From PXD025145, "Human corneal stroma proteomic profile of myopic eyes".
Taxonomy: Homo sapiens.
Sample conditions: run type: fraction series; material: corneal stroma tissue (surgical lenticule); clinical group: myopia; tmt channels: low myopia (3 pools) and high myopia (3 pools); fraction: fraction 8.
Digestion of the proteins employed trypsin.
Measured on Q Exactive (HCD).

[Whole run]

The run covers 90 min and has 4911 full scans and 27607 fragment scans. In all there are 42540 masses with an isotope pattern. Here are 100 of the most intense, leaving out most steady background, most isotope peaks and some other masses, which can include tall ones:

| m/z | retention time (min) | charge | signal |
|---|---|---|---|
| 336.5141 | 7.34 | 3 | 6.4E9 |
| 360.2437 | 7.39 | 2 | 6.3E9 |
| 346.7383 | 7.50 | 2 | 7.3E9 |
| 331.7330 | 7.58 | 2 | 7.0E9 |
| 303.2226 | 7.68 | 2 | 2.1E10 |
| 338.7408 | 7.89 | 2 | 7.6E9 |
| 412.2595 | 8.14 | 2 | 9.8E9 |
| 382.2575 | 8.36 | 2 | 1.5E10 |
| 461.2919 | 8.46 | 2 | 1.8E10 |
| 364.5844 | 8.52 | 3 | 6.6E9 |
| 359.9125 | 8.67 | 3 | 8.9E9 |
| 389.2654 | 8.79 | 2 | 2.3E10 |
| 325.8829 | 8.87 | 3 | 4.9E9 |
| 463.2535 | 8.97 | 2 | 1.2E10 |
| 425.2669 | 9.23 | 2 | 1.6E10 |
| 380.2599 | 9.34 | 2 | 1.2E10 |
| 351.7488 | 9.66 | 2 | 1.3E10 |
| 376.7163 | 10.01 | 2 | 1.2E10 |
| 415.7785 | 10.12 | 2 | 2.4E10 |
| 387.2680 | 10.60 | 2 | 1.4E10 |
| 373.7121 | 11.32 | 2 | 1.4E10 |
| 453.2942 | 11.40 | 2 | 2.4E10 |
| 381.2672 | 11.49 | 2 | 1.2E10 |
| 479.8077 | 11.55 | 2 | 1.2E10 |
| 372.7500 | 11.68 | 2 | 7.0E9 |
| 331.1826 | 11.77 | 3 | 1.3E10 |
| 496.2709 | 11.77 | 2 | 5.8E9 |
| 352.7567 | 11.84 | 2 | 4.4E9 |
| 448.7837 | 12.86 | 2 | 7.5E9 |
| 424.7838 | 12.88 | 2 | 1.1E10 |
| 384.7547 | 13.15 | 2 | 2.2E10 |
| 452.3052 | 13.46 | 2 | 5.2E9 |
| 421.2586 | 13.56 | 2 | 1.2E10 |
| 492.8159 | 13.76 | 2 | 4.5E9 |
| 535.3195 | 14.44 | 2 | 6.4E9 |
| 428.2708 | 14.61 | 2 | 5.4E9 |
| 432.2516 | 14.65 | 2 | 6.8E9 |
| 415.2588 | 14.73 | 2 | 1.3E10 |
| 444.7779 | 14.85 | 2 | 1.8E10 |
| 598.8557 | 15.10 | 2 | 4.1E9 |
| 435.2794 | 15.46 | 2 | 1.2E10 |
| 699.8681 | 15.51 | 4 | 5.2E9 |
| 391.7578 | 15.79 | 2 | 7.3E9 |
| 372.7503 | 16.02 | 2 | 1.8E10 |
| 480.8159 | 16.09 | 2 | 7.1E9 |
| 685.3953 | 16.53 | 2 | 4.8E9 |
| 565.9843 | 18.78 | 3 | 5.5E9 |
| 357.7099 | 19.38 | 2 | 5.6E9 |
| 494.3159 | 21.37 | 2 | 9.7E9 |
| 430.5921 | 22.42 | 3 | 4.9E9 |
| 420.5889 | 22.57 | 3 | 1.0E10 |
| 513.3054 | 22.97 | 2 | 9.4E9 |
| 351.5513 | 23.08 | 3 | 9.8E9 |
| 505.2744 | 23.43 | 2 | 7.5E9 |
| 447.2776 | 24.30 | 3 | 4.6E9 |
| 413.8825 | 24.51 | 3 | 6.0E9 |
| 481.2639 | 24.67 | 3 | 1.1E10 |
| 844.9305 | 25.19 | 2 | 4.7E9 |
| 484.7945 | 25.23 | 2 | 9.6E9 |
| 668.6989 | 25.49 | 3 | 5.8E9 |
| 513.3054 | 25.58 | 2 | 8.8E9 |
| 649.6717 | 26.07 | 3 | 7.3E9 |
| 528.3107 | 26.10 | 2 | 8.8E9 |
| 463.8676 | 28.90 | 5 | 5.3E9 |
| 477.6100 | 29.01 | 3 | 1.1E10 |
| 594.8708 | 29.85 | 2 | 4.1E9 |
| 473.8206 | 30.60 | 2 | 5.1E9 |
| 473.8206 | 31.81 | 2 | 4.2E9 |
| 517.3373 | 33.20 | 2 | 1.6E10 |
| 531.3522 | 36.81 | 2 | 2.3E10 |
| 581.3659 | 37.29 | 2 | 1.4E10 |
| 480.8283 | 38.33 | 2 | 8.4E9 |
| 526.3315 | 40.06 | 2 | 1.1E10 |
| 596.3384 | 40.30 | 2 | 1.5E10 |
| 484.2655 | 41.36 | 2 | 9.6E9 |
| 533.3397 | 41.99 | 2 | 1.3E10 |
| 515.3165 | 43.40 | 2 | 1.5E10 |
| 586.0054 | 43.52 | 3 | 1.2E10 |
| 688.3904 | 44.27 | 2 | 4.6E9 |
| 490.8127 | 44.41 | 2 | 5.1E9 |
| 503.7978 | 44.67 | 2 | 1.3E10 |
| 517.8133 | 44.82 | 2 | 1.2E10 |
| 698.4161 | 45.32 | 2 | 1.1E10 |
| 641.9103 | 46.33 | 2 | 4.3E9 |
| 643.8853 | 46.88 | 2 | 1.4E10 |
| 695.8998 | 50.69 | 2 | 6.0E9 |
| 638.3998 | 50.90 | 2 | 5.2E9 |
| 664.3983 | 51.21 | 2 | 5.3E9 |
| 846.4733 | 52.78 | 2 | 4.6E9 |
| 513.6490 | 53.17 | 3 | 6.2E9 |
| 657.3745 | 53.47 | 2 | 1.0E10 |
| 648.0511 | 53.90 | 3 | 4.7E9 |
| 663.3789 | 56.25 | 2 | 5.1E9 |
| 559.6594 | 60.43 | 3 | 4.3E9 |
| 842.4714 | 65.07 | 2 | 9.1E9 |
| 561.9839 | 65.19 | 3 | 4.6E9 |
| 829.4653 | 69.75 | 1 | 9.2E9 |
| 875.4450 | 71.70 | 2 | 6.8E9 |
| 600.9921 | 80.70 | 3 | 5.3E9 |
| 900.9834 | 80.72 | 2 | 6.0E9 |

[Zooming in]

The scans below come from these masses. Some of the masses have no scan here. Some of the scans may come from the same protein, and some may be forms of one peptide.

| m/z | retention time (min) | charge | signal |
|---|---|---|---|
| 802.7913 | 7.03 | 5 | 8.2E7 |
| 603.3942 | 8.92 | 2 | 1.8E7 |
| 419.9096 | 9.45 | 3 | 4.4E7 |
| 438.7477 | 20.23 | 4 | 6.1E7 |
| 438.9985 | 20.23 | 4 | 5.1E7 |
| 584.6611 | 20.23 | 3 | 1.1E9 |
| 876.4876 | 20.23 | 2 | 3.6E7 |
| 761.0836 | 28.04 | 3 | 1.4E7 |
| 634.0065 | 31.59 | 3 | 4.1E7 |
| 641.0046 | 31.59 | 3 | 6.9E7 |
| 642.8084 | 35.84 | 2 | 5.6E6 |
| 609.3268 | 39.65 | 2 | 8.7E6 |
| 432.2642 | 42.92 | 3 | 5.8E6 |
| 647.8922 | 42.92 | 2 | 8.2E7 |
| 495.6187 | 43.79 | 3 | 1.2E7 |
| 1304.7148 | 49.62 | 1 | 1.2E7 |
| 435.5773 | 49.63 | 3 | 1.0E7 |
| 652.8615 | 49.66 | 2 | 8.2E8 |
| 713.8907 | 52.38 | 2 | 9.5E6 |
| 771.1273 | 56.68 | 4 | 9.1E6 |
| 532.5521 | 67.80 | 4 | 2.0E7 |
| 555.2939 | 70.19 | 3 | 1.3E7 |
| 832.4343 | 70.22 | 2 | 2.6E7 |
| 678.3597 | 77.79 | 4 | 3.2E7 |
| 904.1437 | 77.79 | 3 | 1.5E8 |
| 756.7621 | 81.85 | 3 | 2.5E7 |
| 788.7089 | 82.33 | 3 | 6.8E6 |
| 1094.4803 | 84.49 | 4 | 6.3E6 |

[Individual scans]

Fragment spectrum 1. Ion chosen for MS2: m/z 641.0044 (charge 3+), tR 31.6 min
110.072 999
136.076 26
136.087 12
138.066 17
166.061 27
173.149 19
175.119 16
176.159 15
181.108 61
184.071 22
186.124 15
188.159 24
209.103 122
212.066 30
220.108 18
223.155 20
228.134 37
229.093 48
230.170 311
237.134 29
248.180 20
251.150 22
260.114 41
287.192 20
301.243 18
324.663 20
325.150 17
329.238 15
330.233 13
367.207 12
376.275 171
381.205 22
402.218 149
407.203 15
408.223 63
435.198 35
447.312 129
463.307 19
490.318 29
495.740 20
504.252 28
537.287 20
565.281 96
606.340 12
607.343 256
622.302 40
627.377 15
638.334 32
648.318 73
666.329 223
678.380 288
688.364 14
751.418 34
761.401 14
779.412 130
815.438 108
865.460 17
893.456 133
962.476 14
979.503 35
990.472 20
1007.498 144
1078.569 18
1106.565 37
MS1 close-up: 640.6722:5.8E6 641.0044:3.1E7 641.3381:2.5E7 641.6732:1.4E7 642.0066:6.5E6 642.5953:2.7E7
Candidate: [+229.1629]-GDYTLNNVHAC[+57.0215]AK[+229.1629]
Chance of being right: 0.99
Other possibilities: n/a
Protein: Complement component C8 beta chain (C8B, P07358)
Peak identities:
mz,ion
110.072,imm(H)
136.076,imm(Y)
181.108,internal-HA-CO
209.103,internal-HA
228.134,internal-LN
229.093,internal-NN
230.170,cleaved tag
237.134,internal-VH
287.192,b1
376.275,y1
402.218,b2
408.223,y5 2+
447.312,y2
537.287,a3
565.281,b3
607.343,y3
638.334,a4
648.318,b4-H2O
666.329,b4
678.380,y4
751.418,a5
761.401,b5-H2O
779.412,b5
815.438,y5
865.460,a6
893.456,b6
979.503,a7
990.472,b7-NH3
1007.498,b7
1078.569,a8
1106.565,b8

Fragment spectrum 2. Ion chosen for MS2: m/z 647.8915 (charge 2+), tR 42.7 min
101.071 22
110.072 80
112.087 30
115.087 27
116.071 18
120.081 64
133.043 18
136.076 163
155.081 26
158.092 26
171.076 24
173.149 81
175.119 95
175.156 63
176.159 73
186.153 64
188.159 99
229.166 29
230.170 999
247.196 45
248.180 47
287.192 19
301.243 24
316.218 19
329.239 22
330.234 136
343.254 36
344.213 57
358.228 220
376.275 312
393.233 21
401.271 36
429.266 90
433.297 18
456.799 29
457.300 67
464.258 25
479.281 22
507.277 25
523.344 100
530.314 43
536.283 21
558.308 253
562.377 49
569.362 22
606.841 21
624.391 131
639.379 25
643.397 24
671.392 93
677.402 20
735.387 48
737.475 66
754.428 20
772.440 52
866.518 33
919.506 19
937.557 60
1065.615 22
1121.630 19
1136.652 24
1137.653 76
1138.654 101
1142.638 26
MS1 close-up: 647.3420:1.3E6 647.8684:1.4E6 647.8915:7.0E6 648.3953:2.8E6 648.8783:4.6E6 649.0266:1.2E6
Candidate: [+229.1629]-QAEITFK[+229.1629]
Chance of being right: 0.99
Other possibilities: n/a
Protein: MAM domain-containing protein 2 (MAMDC2, Q7Z304)
Peak identities:
mz,ion
101.071,imm(Q)
120.081,imm(F)
230.170,cleaved tag
330.234,a1
358.228,b1
376.275,y1
401.271,a2
429.266,b2
523.344,y2
530.314,a3
558.308,b3
624.391,y3
639.379,prec-NH3 2+
643.397,a4
671.392,b4
737.475,y4
754.428,b5-H2O
772.440,b5
866.518,y5
919.506,b6
937.557,y6

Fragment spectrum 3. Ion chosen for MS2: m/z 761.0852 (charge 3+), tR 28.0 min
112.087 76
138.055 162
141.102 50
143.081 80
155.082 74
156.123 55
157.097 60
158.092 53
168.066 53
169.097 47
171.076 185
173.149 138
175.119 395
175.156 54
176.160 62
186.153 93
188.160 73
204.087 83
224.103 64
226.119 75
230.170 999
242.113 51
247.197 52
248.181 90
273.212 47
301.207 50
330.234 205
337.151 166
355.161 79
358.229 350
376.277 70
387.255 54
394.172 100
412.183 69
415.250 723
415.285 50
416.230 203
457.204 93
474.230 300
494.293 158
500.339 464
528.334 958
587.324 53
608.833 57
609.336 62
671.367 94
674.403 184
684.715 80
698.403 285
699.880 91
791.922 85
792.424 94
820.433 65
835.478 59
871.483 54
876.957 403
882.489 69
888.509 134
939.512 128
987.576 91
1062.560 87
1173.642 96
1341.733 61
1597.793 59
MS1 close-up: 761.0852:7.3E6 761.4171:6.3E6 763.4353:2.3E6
Candidate: not identified

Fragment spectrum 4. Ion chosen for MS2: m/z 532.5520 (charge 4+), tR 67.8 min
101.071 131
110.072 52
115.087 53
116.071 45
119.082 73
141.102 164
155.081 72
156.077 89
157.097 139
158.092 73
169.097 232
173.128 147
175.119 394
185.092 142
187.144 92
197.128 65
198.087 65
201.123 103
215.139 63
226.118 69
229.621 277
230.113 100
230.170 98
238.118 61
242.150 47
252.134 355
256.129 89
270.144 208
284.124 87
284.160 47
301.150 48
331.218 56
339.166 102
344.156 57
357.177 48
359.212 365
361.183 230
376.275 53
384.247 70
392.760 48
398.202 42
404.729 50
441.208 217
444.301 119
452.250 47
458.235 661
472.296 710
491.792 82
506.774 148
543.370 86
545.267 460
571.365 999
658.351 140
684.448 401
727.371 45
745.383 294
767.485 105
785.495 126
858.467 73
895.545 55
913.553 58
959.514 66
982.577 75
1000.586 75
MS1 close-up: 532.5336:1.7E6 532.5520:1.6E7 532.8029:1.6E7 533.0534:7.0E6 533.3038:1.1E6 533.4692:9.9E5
Candidate: [+229.1629]-EIVLTQSPATLSLSPGER
Chance of being right: 0.99
Other possibilities: n/a
Protein: Immunoglobulin kappa variable 3D-20 (IGKV3D-20, A0A0C4DH25) (or a close relative)
Peak identities:
mz,ion
101.071,imm(Q)
141.102,internal-PA-CO
155.081,internal-PG
157.097,internal-SP-CO
158.092,y1-NH3
169.097,internal-PA
173.128,internal-LS-CO
175.119,y1
185.092,internal-SP
187.144,internal-LT-CO
197.128,internal-LT-H2O
201.123,internal-LS
215.139,internal-LT
229.621,y4 2+
230.113,internal-TQ
230.170,cleaved tag
238.118,internal-SPA-H2O
252.134,internal-PAT-H2O
256.129,internal-SPA
270.144,internal-PAT
284.124,internal-PGE
331.218,a1
344.156,y3-NH3
357.177,internal-SPAT
359.212,b1
361.183,y3
441.208,y4-NH3
444.301,a2
458.235,y4
472.296,b2
506.774,y10-H2O 2+
543.370,a3
545.267,y5
571.365,b3
658.351,y6
684.448,b4
727.371,y7-H2O
745.383,y7
767.485,b5-H2O
785.495,b5
858.467,y8
895.545,b6-H2O
913.553,b6
959.514,y9
982.577,b7-H2O
1000.586,b7

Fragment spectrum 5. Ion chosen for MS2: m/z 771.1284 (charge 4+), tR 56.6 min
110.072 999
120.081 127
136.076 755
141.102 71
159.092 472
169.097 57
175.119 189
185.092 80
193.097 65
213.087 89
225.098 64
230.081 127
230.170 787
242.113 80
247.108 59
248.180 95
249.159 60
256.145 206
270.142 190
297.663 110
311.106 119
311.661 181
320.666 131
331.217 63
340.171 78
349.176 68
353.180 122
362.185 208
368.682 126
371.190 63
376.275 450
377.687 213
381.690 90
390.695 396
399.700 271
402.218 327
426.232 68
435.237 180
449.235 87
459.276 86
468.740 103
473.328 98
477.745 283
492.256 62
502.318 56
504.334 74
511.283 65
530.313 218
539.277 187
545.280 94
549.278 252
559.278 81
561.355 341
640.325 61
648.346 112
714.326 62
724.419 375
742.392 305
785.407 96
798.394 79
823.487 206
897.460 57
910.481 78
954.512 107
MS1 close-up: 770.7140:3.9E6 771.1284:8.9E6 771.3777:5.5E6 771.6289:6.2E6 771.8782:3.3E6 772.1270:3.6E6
Candidate: [+229.1629]-GDHTTGVGYYM[+15.9949]YIEASHMVYGQK[+229.1629]
Chance of being right: 0.95
Other possibilities: n/a
Protein: MAM domain-containing protein 2 (MAMDC2, Q7Z304)
Peak identities:
mz,ion
110.072,imm(H)
136.076,imm(Y)
225.098,internal-SH
230.170,cleaved tag
270.142,b3 2+
311.106,internal-YM[+15.9949]
311.661,b4-H2O 2+
320.666,b4 2+
362.185,b5-H2O 2+
371.190,b5 2+
376.275,y1
390.695,b6-H2O 2+
399.700,b6 2+
402.218,b2
449.235,b7 2+
468.740,b8-H2O 2+
477.745,b8 2+
504.334,y2
511.283,a3
539.277,b3
559.278,b9 2+
561.355,y3
640.325,b4
714.326,b11 2+
724.419,y4
798.394,b6
823.487,y5
897.460,b7

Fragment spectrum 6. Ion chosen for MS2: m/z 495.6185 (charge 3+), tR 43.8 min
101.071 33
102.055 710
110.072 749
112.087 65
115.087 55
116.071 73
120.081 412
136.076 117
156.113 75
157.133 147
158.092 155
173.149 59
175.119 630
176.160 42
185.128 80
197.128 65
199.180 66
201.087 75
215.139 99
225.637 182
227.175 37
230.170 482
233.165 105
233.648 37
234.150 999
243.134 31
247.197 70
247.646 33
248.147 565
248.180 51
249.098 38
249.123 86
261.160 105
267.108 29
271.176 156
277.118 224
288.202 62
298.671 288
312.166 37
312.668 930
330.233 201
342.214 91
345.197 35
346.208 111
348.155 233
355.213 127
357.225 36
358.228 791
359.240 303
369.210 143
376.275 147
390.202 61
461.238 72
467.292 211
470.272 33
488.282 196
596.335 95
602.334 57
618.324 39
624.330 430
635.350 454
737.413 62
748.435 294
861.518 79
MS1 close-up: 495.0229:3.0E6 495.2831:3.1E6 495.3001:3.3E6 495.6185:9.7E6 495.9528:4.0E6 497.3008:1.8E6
Candidate: [+229.1629]-QHQ[+0.9840]IIFEAIR
Chance of being right: 0.99
Other possibilities: n/a
Protein: MAM domain-containing protein 2 (MAMDC2, Q7Z304)
Peak identities:
mz,ion
101.071,imm(Q)
102.055,imm(E)
110.072,imm(H)
112.087,imm(R-NH3)
120.081,imm(F)
157.133,internal-AI-CO
158.092,y1-NH3
175.119,y1
185.128,internal-AI
199.180,internal-II-CO
201.087,internal-EA
215.139,internal-Q[+0.9840]I-CO
227.175,internal-II
230.170,cleaved tag
233.165,internal-IF-CO
243.134,internal-Q[+0.9840]I
248.147,b2 2+
249.123,internal-FE-CO
261.160,internal-IF
267.108,internal-HQ[+0.9840]
271.176,y2-NH3
277.118,internal-FE
288.202,y2
312.668,b3 2+
330.233,a1
342.214,y3-NH3
348.155,internal-FEA
358.228,b1
359.240,y3
369.210,b4 2+
390.202,internal-IFE
461.238,internal-IFEA
467.292,a2
470.272,y4-H2O
488.282,y4
596.335,a3
618.324,y5-NH3
624.330,b3
635.350,y5
737.413,b4
748.435,y6
861.518,y7

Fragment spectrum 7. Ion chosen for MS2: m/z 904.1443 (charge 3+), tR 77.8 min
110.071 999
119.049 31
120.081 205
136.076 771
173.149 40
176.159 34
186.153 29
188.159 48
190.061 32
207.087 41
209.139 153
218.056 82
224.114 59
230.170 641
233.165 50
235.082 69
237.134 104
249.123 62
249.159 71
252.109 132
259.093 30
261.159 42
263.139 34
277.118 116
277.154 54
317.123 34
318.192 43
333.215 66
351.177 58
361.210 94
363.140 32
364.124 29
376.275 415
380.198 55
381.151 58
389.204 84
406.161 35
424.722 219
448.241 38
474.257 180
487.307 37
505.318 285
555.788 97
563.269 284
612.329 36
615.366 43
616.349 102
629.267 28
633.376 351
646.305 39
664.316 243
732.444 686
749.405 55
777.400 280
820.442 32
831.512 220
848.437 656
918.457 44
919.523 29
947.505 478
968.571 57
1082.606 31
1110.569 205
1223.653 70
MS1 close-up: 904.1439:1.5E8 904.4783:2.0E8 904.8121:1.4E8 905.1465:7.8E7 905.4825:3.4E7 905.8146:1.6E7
Candidate: [+229.1629]-MSDTLAVYIFEENHVVQEK[+229.1629]
Chance of being right: 0.99
Other possibilities: n/a
Protein: MAM domain-containing protein 2 (MAMDC2, Q7Z304)
Peak identities:
mz,ion
110.071,imm(H)
120.081,imm(F)
136.076,imm(Y)
209.139,internal-HV-CO
224.114,internal-NH-CO
230.170,cleaved tag
233.165,internal-IF-CO
237.134,internal-HV
249.123,internal-FE-CO
249.159,internal-YI-CO
252.109,internal-NH
259.093,internal-EE
261.159,internal-IF
263.139,internal-VY
277.118,internal-FE
277.154,internal-YI
333.215,a1
351.177,internal-NHV
361.210,b1
363.140,internal-ENH-H2O
376.275,y1
381.151,internal-ENH
406.161,internal-FEE
448.241,b2
487.307,y2-H2O
505.318,y2
563.269,b3
615.366,y3-H2O
616.349,y3-NH3
633.376,y3
646.305,b4-H2O
664.316,b4
732.444,y4
749.405,a5
777.400,b5
820.442,a6
831.512,y5
848.437,b6
947.505,b7
968.571,y6
1082.606,y7
1110.569,b8
1223.653,b9

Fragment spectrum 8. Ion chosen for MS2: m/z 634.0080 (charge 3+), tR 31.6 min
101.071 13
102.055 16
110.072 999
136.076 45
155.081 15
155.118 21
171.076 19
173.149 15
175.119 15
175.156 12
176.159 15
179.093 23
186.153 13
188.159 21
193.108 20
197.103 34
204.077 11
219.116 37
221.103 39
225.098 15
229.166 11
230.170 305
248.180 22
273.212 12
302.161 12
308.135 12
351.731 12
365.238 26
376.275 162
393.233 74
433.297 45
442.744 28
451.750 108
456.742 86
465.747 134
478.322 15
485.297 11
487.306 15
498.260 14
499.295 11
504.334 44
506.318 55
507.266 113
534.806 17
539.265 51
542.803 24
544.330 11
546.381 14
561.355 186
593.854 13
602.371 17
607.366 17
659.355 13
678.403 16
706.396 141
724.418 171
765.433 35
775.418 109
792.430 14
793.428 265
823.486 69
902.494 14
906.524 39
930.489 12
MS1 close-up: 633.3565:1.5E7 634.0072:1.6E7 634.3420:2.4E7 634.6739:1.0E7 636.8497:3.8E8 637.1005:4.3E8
Compared with scan 5, this peptide measures about 1181.48 Da lighter. Recurring here: that scan's y1, y2, y3, y4 and y5.
Candidate: [+229.1629]-YIEASHM[+15.9949]VYGQK[+229.1629]
Chance of being right: 0.99
Other possibilities: n/a
Protein: MAM domain-containing protein 2 (MAMDC2, Q7Z304)
Peak identities:
mz,ion
101.071,imm(Q)
102.055,imm(E)
110.072,imm(H)
136.076,imm(Y)
197.103,internal-SH-CO
225.098,internal-SH
230.170,cleaved tag
365.238,a1
376.275,y1
393.233,b1
456.742,b6-H2O 2+
465.747,b6 2+
478.322,a2
487.306,y2-NH3
504.334,y2
506.318,b2
539.265,b7 2+
544.330,y3-NH3
561.355,y3
607.366,a3
678.403,a4
706.396,b4
724.418,y4
765.433,a5
775.418,b5-H2O
793.428,b5
823.486,y5
902.494,a6
906.524,y6-CH4SO
930.489,b6

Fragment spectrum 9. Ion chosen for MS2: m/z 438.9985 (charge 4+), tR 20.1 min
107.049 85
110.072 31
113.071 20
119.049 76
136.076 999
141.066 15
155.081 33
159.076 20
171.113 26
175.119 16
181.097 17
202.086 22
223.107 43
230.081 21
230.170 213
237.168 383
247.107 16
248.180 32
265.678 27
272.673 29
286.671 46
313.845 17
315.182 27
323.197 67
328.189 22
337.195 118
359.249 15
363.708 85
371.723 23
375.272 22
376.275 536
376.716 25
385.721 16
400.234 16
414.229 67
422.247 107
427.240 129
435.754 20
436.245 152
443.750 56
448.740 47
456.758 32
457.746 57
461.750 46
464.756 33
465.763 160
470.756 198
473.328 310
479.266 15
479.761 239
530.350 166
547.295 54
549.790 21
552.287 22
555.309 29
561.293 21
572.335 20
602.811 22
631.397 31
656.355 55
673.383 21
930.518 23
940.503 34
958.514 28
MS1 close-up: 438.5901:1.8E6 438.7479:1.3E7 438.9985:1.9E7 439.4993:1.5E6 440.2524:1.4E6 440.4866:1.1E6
Candidate: [+229.1629]-RGETPTSYTGPK[+229.1629] at M+1
Chance of being right: 0.99
Other possibilities: n/a
Protein: MAM domain-containing protein 2 (MAMDC2, Q7Z304)
Peak identities:
mz,ion
136.076,imm(Y)
141.066,internal-TG-H2O
155.081,internal-GP
159.076,internal-TG
230.170,cleaved tag
237.168,y2 2+
265.678,y3 2+
286.671,b3 2+
328.189,b4-H2O 2+
337.195,b4 2+
359.249,y1-NH3
376.275,y1
376.716,b5-H2O 2+
385.721,b5 2+
427.240,b6-H2O 2+
436.245,b6 2+
470.756,b7-H2O 2+
473.328,y2
479.761,b7 2+
530.350,y3
552.287,b8-H2O 2+
555.309,b3-NH3
561.293,b8 2+
572.335,b3
602.811,b9-H2O 2+
631.397,y4
656.355,b4-NH3
673.383,b4
930.518,a7
940.503,b7-H2O
958.514,b7

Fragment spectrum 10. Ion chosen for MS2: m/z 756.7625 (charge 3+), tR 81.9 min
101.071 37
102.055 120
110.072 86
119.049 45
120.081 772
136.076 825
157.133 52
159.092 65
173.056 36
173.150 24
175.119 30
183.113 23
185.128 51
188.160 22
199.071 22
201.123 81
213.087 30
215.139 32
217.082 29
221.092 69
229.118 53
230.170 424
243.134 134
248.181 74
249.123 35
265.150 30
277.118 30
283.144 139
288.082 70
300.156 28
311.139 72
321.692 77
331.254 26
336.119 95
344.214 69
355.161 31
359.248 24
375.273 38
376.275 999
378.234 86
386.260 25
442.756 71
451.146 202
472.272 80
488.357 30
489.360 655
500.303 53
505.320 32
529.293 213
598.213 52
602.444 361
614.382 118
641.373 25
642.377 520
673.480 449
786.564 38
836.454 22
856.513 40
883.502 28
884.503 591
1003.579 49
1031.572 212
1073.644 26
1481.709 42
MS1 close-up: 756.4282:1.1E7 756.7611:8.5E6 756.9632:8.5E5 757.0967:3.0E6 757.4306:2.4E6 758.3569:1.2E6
Candidate: [+229.1629]-NQGILEFYGDDIALLK[+229.1629] at M+1
Chance of being right: 0.99
Other possibilities: n/a
Protein: Complement C2 (C2, P06681)
Peak identities:
mz,ion
101.071,imm(Q)
102.055,imm(E)
120.081,imm(F)
136.076,imm(Y)
157.133,internal-IA-CO
173.056,internal-GD
185.128,internal-IA
201.123,internal-DI-CO
215.139,internal-LE-CO
221.092,internal-YG
229.118,internal-DI
230.170,cleaved tag
243.134,internal-LE
249.123,internal-EF-CO
277.118,internal-EF
283.144,internal-FY-CO
288.082,internal-GDD
300.156,internal-DIA
311.139,internal-FY
336.119,internal-YGD
344.214,b1
359.248,y1-NH3
376.275,y1
451.146,internal-YGDD
472.272,b2
489.360,y2
500.303,y7-NH3 2+
529.293,b3
602.444,y3
614.382,a4
642.377,b4
673.480,y4
786.564,y5
856.513,a6
884.503,b6
1003.579,a7
1031.572,b7
1073.644,y8
1481.709,b11

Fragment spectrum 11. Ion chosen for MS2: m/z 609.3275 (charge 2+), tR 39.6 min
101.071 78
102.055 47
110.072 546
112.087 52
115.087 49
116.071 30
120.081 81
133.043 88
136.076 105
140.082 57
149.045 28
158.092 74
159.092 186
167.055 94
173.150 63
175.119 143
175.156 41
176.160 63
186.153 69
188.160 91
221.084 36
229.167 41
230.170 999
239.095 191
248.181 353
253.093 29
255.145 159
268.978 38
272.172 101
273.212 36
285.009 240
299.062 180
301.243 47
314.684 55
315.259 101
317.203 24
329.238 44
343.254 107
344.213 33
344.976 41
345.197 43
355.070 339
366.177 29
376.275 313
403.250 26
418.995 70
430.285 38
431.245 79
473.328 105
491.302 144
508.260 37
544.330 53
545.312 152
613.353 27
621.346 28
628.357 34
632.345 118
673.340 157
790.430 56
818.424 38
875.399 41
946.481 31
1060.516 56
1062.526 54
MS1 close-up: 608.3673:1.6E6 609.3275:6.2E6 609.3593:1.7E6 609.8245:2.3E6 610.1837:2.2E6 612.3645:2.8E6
Candidate: [+229.1629]-LSDSWQPR
Chance of being right: 0.99
Other possibilities: n/a
Protein: CD109 antigen (CD109, Q6YHK3)
Peak identities:
mz,ion
101.071,imm(Q)
112.087,imm(R-NH3)
158.092,y1-NH3
159.092,imm(W)
175.119,y1
230.170,cleaved tag
255.145,y2-NH3
272.172,y2
315.259,a1
343.254,b1
430.285,b2
545.312,b3
632.345,b4
673.340,y5
790.430,a5
818.424,b5
875.399,y7
946.481,b6

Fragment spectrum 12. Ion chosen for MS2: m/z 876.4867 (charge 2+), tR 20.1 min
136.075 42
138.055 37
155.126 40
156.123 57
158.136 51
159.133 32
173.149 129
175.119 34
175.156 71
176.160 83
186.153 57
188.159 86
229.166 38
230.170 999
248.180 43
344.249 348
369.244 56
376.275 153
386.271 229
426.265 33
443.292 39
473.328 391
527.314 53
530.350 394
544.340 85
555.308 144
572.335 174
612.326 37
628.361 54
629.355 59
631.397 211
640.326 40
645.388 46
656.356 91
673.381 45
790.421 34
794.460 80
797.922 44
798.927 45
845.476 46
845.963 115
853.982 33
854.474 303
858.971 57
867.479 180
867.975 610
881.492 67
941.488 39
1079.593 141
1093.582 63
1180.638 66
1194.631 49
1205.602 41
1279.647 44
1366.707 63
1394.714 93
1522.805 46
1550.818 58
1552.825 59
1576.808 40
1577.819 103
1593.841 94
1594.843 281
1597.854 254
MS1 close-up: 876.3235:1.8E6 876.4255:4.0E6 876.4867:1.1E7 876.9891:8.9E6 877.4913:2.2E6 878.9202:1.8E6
Candidate: [+229.1629]-RGETPTSYTGPK[+229.1629]
Chance of being right: 0.99
Other possibilities: n/a
Protein: MAM domain-containing protein 2 (MAMDC2, Q7Z304)
Peak identities:
mz,ion
136.075,imm(Y)
230.170,cleaved tag
376.275,y1
386.271,b1
426.265,b2-NH3
443.292,b2
473.328,y2
530.350,y3
544.340,a3
555.308,b3-NH3
572.335,b3
631.397,y4
640.326,b10 2+
645.388,a4
656.356,b4-NH3
673.381,b4
794.460,y5
867.479,prec-H2O 2+
867.975,prec-NH3 2+
881.492,y6
941.488,b7-NH3
1079.593,y8
1180.638,y9
1205.602,b9-NH3
1279.647,b10
1366.707,y11

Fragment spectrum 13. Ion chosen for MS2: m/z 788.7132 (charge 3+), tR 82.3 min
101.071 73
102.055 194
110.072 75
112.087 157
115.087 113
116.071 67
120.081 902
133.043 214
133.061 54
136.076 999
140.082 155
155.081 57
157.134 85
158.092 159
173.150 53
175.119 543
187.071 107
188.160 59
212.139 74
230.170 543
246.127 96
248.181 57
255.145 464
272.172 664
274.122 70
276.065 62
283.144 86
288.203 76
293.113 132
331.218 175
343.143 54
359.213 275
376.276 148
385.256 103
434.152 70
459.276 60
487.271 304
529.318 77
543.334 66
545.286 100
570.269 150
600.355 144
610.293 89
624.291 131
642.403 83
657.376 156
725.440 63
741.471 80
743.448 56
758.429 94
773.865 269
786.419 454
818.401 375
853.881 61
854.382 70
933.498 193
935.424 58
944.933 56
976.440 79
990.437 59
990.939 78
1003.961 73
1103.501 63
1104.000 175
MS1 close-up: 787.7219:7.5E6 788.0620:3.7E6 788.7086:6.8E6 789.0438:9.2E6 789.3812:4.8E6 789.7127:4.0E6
Candidate: [+229.1629]-EQLGEFYEALDC[+57.0215]LC[+57.0215]IPR with a sodium ion in place of a proton (+21.982 Da); the site is not settled
Chance of being right: 0.90
Other possibilities: n/a
Protein: Alpha-1-acid glycoprotein 2 (ORM2, P19652)
Peak identities:
mz,ion
101.071,imm(Q)
102.055,imm(E)
112.087,imm(R-NH3)
120.081,imm(F)
133.043,imm(C(cam))
136.076,imm(Y)
158.092,y1-NH3
175.119,y1
187.071,internal-GE
230.170,cleaved tag
246.127,internal-C[+57.0215]L-CO
255.145,y2-NH3
272.172,y2
274.122,internal-C[+57.0215]L
276.065,internal-DC[+57.0215]
331.218,a1
359.213,b1
385.256,y3
434.152,internal-C[+57.0215]LC[+57.0215]
459.276,a2
487.271,b2
545.286,y4
600.355,b3
657.376,b4
758.429,a5
786.419,b5
818.401,y6
854.382,y13 2+

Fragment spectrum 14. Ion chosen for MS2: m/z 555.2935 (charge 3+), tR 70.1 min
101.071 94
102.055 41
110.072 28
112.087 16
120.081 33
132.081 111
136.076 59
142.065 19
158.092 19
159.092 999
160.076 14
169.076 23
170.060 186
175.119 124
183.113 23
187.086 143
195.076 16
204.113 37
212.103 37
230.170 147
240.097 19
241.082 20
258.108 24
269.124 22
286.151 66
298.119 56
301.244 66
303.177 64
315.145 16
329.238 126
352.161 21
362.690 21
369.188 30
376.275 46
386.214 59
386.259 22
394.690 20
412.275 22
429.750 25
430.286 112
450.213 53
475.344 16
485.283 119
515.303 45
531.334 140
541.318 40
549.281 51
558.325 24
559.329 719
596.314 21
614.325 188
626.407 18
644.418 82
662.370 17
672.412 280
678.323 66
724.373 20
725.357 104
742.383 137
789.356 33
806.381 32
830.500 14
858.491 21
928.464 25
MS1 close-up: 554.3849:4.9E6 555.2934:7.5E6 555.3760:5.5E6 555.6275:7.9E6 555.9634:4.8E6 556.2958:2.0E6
Candidate: [+229.1629]-VTEIWQEVM[+15.9949]QR
Chance of being right: 0.99
Other possibilities: n/a
Protein: Extracellular superoxide dismutase [Cu-Zn] (SOD3, P08294)
Peak identities:
mz,ion
101.071,imm(Q)
102.055,imm(E)
112.087,imm(R-NH3)
158.092,y1-NH3
159.092,imm(W)
175.119,y1
230.170,cleaved tag
240.097,internal-QE-H2O
258.108,internal-QE
286.151,y2-NH3
301.244,a1
303.177,y2
315.145,internal-WQ
329.238,b1
369.188,y8 3+
386.214,y3-CH4SO
394.690,y6-H2O 2+
412.275,b2-H2O
430.286,b2
450.213,y3
485.283,y4-CH4SO
531.334,a3
541.318,b3-H2O
549.281,y4
559.329,b3
614.325,y5-CH4SO
644.418,a4
672.412,b4
678.323,y5
742.383,y6-CH4SO
789.356,y6-NH3
806.381,y6
830.500,a5
858.491,b5
928.464,y7-CH4SO

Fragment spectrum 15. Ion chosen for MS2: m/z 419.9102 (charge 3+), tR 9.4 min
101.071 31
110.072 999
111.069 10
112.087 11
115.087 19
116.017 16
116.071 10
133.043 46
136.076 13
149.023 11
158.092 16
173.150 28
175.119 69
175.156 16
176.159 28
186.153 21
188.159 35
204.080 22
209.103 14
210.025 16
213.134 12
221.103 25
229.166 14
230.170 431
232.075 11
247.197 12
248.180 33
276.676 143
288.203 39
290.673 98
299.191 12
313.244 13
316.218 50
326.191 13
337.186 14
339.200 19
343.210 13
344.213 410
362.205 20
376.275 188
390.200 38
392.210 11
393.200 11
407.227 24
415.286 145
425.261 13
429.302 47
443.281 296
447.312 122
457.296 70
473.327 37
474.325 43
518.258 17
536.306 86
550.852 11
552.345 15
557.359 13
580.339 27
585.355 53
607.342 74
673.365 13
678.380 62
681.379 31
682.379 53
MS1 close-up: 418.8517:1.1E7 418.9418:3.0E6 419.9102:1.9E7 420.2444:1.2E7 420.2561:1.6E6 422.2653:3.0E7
Against scan 1, the neutral mass is about 663.28 Da lighter. Recurring here: scan 1's y1, y2, y3 and y4. Shifted by that mass: scan 1's b7 to 344.213 (b1 here), b8 to 443.281 (b2 here).
Candidate: [+229.1629]-NVHAC[+57.0215]AK[+229.1629]
Chance of being right: 0.99
Other possibilities: n/a
Protein: Complement component C8 beta chain (C8B, P07358)
Peak identities:
mz,ion
110.072,imm(H)
133.043,imm(C(cam))
204.080,internal-AC[+57.0215]-CO
209.103,internal-HA
230.170,cleaved tag
232.075,internal-AC[+57.0215]
290.673,b3 2+
316.218,a1
326.191,b4 2+
344.213,b1
376.275,y1
415.286,a2
429.302,y2-H2O
443.281,b2
447.312,y2
552.345,a3
580.339,b3
607.342,y3
678.380,y4

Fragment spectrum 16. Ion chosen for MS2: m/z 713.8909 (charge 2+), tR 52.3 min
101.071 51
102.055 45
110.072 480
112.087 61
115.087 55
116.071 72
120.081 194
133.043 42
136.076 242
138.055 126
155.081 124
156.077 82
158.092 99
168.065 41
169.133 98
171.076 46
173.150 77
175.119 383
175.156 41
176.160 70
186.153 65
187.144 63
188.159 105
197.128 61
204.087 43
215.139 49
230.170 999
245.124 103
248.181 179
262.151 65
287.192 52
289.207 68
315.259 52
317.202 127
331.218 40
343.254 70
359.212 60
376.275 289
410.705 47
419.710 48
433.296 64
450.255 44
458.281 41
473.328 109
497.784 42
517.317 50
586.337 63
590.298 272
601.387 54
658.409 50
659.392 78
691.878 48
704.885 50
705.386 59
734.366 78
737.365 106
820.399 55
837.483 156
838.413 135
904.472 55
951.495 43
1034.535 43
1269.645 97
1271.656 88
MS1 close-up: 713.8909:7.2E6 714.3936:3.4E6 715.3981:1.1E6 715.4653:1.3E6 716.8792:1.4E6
Candidate: [+229.1629]-SGTDFTLTISR
Chance of being right: 0.99
Other possibilities: n/a
Protein: Immunoglobulin kappa variable 3D-20 (IGKV3D-20, A0A0C4DH25) (or a close relative)
Peak identities:
mz,ion
112.087,imm(R-NH3)
120.081,imm(F)
158.092,y1-NH3
175.119,y1
230.170,cleaved tag
245.124,y2-NH3
262.151,y2
289.207,a1
317.202,b1
590.298,b4
704.885,prec-H2O 2+
705.386,prec-H2O 2+ 13C
737.365,b5
820.399,b6-H2O
837.483,y7
838.413,b6
951.495,b7
1034.535,b8-H2O

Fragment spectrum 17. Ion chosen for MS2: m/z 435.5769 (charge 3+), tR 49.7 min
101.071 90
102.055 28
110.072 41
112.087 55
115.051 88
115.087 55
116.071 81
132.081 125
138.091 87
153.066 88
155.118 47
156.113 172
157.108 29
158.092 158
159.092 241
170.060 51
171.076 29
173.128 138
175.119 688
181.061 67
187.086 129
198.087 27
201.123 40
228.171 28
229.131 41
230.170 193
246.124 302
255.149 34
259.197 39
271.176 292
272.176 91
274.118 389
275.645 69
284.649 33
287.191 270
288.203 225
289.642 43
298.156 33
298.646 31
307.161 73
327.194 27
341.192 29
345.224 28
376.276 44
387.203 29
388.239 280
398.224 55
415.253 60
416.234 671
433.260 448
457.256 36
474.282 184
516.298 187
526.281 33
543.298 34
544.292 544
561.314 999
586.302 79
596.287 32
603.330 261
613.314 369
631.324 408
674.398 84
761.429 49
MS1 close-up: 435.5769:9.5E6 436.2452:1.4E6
Candidate: [+229.1629]-GEQSISWLR
Chance of being right: 0.99
Other possibilities: n/a
Protein: MAM domain-containing protein 2 (MAMDC2, Q7Z304)
Peak identities:
mz,ion
101.071,imm(Q)
102.055,imm(E)
112.087,imm(R-NH3)
157.108,y1-H2O
158.092,y1-NH3
159.092,imm(W)
173.128,internal-SI-CO
175.119,y1
201.123,internal-SI
229.131,y3-NH3 2+
230.170,cleaved tag
246.124,internal-SW-CO
259.197,a1
271.176,y2-NH3
274.118,internal-SW
287.191,b1
288.203,y2
387.203,internal-ISW
388.239,a2
398.224,b2-H2O
416.234,b2
457.256,y3-NH3
474.282,y3
516.298,a3
526.281,b3-H2O
543.298,y4-H2O
544.292,b3
561.314,y4
603.330,a4
613.314,b4-H2O
631.324,b4
674.398,y5
761.429,y6

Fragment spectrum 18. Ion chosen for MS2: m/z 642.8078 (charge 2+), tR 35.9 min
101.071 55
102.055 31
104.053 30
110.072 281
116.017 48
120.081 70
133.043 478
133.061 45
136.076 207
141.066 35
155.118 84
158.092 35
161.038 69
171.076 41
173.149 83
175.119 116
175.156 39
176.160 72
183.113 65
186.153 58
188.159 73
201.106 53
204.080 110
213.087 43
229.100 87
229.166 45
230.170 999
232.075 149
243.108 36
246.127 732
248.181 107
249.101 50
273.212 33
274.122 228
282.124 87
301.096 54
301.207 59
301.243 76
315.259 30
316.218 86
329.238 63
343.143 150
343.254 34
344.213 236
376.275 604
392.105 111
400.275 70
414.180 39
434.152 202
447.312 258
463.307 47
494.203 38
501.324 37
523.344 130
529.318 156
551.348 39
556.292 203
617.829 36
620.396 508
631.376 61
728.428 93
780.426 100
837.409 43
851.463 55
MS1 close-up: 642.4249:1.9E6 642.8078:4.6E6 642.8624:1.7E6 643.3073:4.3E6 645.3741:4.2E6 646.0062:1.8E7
Candidate: C[+57.0215]LC[+57.0215]AC[+57.0215]PFK[+229.1629]
Chance of being right: 0.99
Other possibilities: n/a
Protein: Complement component C9 (C9, P02748)
Peak identities:
mz,ion
120.081,imm(F)
133.043,a1
230.170,cleaved tag
246.127,a2
274.122,b2
376.275,y1
392.105,internal-C[+57.0215]AC[+57.0215]
434.152,b3
523.344,y2
620.396,y3
780.426,y4
851.463,y5

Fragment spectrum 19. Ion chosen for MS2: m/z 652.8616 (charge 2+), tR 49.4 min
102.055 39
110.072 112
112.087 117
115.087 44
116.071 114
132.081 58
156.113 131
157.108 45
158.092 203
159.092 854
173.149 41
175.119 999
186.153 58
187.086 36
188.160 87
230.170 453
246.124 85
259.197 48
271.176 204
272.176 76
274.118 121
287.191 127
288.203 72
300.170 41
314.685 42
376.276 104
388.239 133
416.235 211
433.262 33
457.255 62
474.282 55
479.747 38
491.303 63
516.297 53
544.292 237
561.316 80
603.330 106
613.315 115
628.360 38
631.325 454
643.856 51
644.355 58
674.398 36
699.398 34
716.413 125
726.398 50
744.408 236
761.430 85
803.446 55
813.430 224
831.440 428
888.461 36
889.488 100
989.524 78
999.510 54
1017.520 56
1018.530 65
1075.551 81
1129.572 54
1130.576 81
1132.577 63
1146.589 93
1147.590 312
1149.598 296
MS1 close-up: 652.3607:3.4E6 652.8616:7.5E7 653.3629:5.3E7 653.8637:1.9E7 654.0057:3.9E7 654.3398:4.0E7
Same neutral mass as scan 17, in a different charge state and at about the same time. Shared peaks include that scan's b3, b4, y1, y2, y3, y4, y5 and y6.
Candidate: [+229.1629]-GEQSISWLR
Chance of being right: 0.99
Other possibilities: n/a
Protein: MAM domain-containing protein 2 (MAMDC2, Q7Z304)
Peak identities:
mz,ion
102.055,imm(E)
112.087,imm(R-NH3)
157.108,y1-H2O
158.092,y1-NH3
159.092,imm(W)
175.119,y1
230.170,cleaved tag
246.124,internal-SW-CO
259.197,a1
271.176,y2-NH3
272.176,internal-WL-CO
274.118,internal-SW
287.191,b1
288.203,y2
300.170,internal-WL
388.239,a2
416.235,b2
457.255,y3-NH3
474.282,y3
516.297,a3
544.292,b3
561.316,y4
603.330,a4
613.315,b4-H2O
631.325,b4
643.856,prec-H2O 2+
644.355,prec-NH3 2+
674.398,y5
716.413,a5
726.398,b5-H2O
744.408,b5
761.430,y6
803.446,a6
813.430,b6-H2O
831.440,b6
889.488,y7
989.524,a7
999.510,b7-H2O
1017.520,b7
1018.530,y8

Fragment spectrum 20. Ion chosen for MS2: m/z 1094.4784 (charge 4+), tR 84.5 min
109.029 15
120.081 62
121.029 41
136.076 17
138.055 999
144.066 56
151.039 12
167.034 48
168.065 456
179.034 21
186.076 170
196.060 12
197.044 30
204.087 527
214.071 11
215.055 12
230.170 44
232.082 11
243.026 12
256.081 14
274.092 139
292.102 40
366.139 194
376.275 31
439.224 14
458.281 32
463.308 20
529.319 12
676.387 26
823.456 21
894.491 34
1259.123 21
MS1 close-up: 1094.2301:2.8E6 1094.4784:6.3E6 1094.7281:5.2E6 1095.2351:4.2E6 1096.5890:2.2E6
Candidate: unassigned

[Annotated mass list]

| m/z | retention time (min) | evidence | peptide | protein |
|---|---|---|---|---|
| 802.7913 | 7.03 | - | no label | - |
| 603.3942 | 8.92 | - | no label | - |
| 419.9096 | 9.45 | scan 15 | [+229.1629]-NVHAC[+57.0215]AK[+229.1629] | C8B |
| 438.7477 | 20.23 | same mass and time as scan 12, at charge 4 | [+229.1629]-RGETPTSYTGPK[+229.1629] | MAMDC2 |
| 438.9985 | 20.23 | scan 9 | [+229.1629]-RGETPTSYTGPK[+229.1629] at M+1 | MAMDC2 |
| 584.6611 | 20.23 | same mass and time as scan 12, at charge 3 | [+229.1629]-RGETPTSYTGPK[+229.1629] | MAMDC2 |
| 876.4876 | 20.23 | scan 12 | [+229.1629]-RGETPTSYTGPK[+229.1629] | MAMDC2 |
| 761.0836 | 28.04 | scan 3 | no label | - |
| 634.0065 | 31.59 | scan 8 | [+229.1629]-YIEASHM[+15.9949]VYGQK[+229.1629] | MAMDC2 |
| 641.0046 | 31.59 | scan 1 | [+229.1629]-GDYTLNNVHAC[+57.0215]AK[+229.1629] | C8B |
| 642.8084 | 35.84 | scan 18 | C[+57.0215]LC[+57.0215]AC[+57.0215]PFK[+229.1629] | C9 |
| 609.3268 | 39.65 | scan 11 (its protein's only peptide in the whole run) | [+229.1629]-LSDSWQPR | CD109 (rests on one peptide) |
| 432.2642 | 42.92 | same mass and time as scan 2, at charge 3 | [+229.1629]-QAEITFK[+229.1629] | MAMDC2 |
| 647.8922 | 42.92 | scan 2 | [+229.1629]-QAEITFK[+229.1629] | MAMDC2 |
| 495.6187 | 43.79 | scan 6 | [+229.1629]-QHQ[+0.9840]IIFEAIR | MAMDC2 |
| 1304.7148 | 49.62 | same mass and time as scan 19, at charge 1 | [+229.1629]-GEQSISWLR | MAMDC2 |
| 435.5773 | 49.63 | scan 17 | [+229.1629]-GEQSISWLR | MAMDC2 |
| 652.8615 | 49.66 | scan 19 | [+229.1629]-GEQSISWLR | MAMDC2 |
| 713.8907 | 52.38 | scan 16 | [+229.1629]-SGTDFTLTISR | IGKV3D-20 (or a close relative) |
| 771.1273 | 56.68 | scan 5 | [+229.1629]-GDHTTGVGYYM[+15.9949]YIEASHMVYGQK[+229.1629] | MAMDC2 |
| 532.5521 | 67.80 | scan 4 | [+229.1629]-EIVLTQSPATLSLSPGER | IGKV3D-20 (or a close relative) |
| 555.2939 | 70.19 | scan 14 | [+229.1629]-VTEIWQEVM[+15.9949]QR | SOD3 |
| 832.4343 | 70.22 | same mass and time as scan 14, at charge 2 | [+229.1629]-VTEIWQEVM[+15.9949]QR | SOD3 |
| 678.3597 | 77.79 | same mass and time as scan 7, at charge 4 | [+229.1629]-MSDTLAVYIFEENHVVQEK[+229.1629] | MAMDC2 |
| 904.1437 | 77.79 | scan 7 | [+229.1629]-MSDTLAVYIFEENHVVQEK[+229.1629] | MAMDC2 |
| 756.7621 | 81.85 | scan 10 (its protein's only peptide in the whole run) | [+229.1629]-NQGILEFYGDDIALLK[+229.1629] at M+1 | C2 (rests on one peptide) |
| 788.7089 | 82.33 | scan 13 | [+229.1629]-EQLGEFYEALDC[+57.0215]LC[+57.0215]IPR + a sodium ion in place of a proton (+21.982 Da) (site open) | ORM2 |
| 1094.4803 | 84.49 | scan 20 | no label | - |

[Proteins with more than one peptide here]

- Scans 1 and 15: 2 peptides of Complement component C8 beta chain (C8B, P07358). These scans cover residues 368-380 of its 591 residues.
- Scans 2, 5, 6, 7, 8, 9, 12, 17 and 19: 7 peptides of MAM domain-containing protein 2 (MAMDC2, Q7Z304). These scans cover residues 424-442, 456-462, 532-566, 617-625 and 635-644 of its 686 residues.
- Scans 4 and 16: 2 peptides of Immunoglobulin kappa variable 3D-20 (IGKV3D-20, A0A0C4DH25). These scans cover residues 21-38 and 88-98 of its 116 residues. Each could also come from a close relative.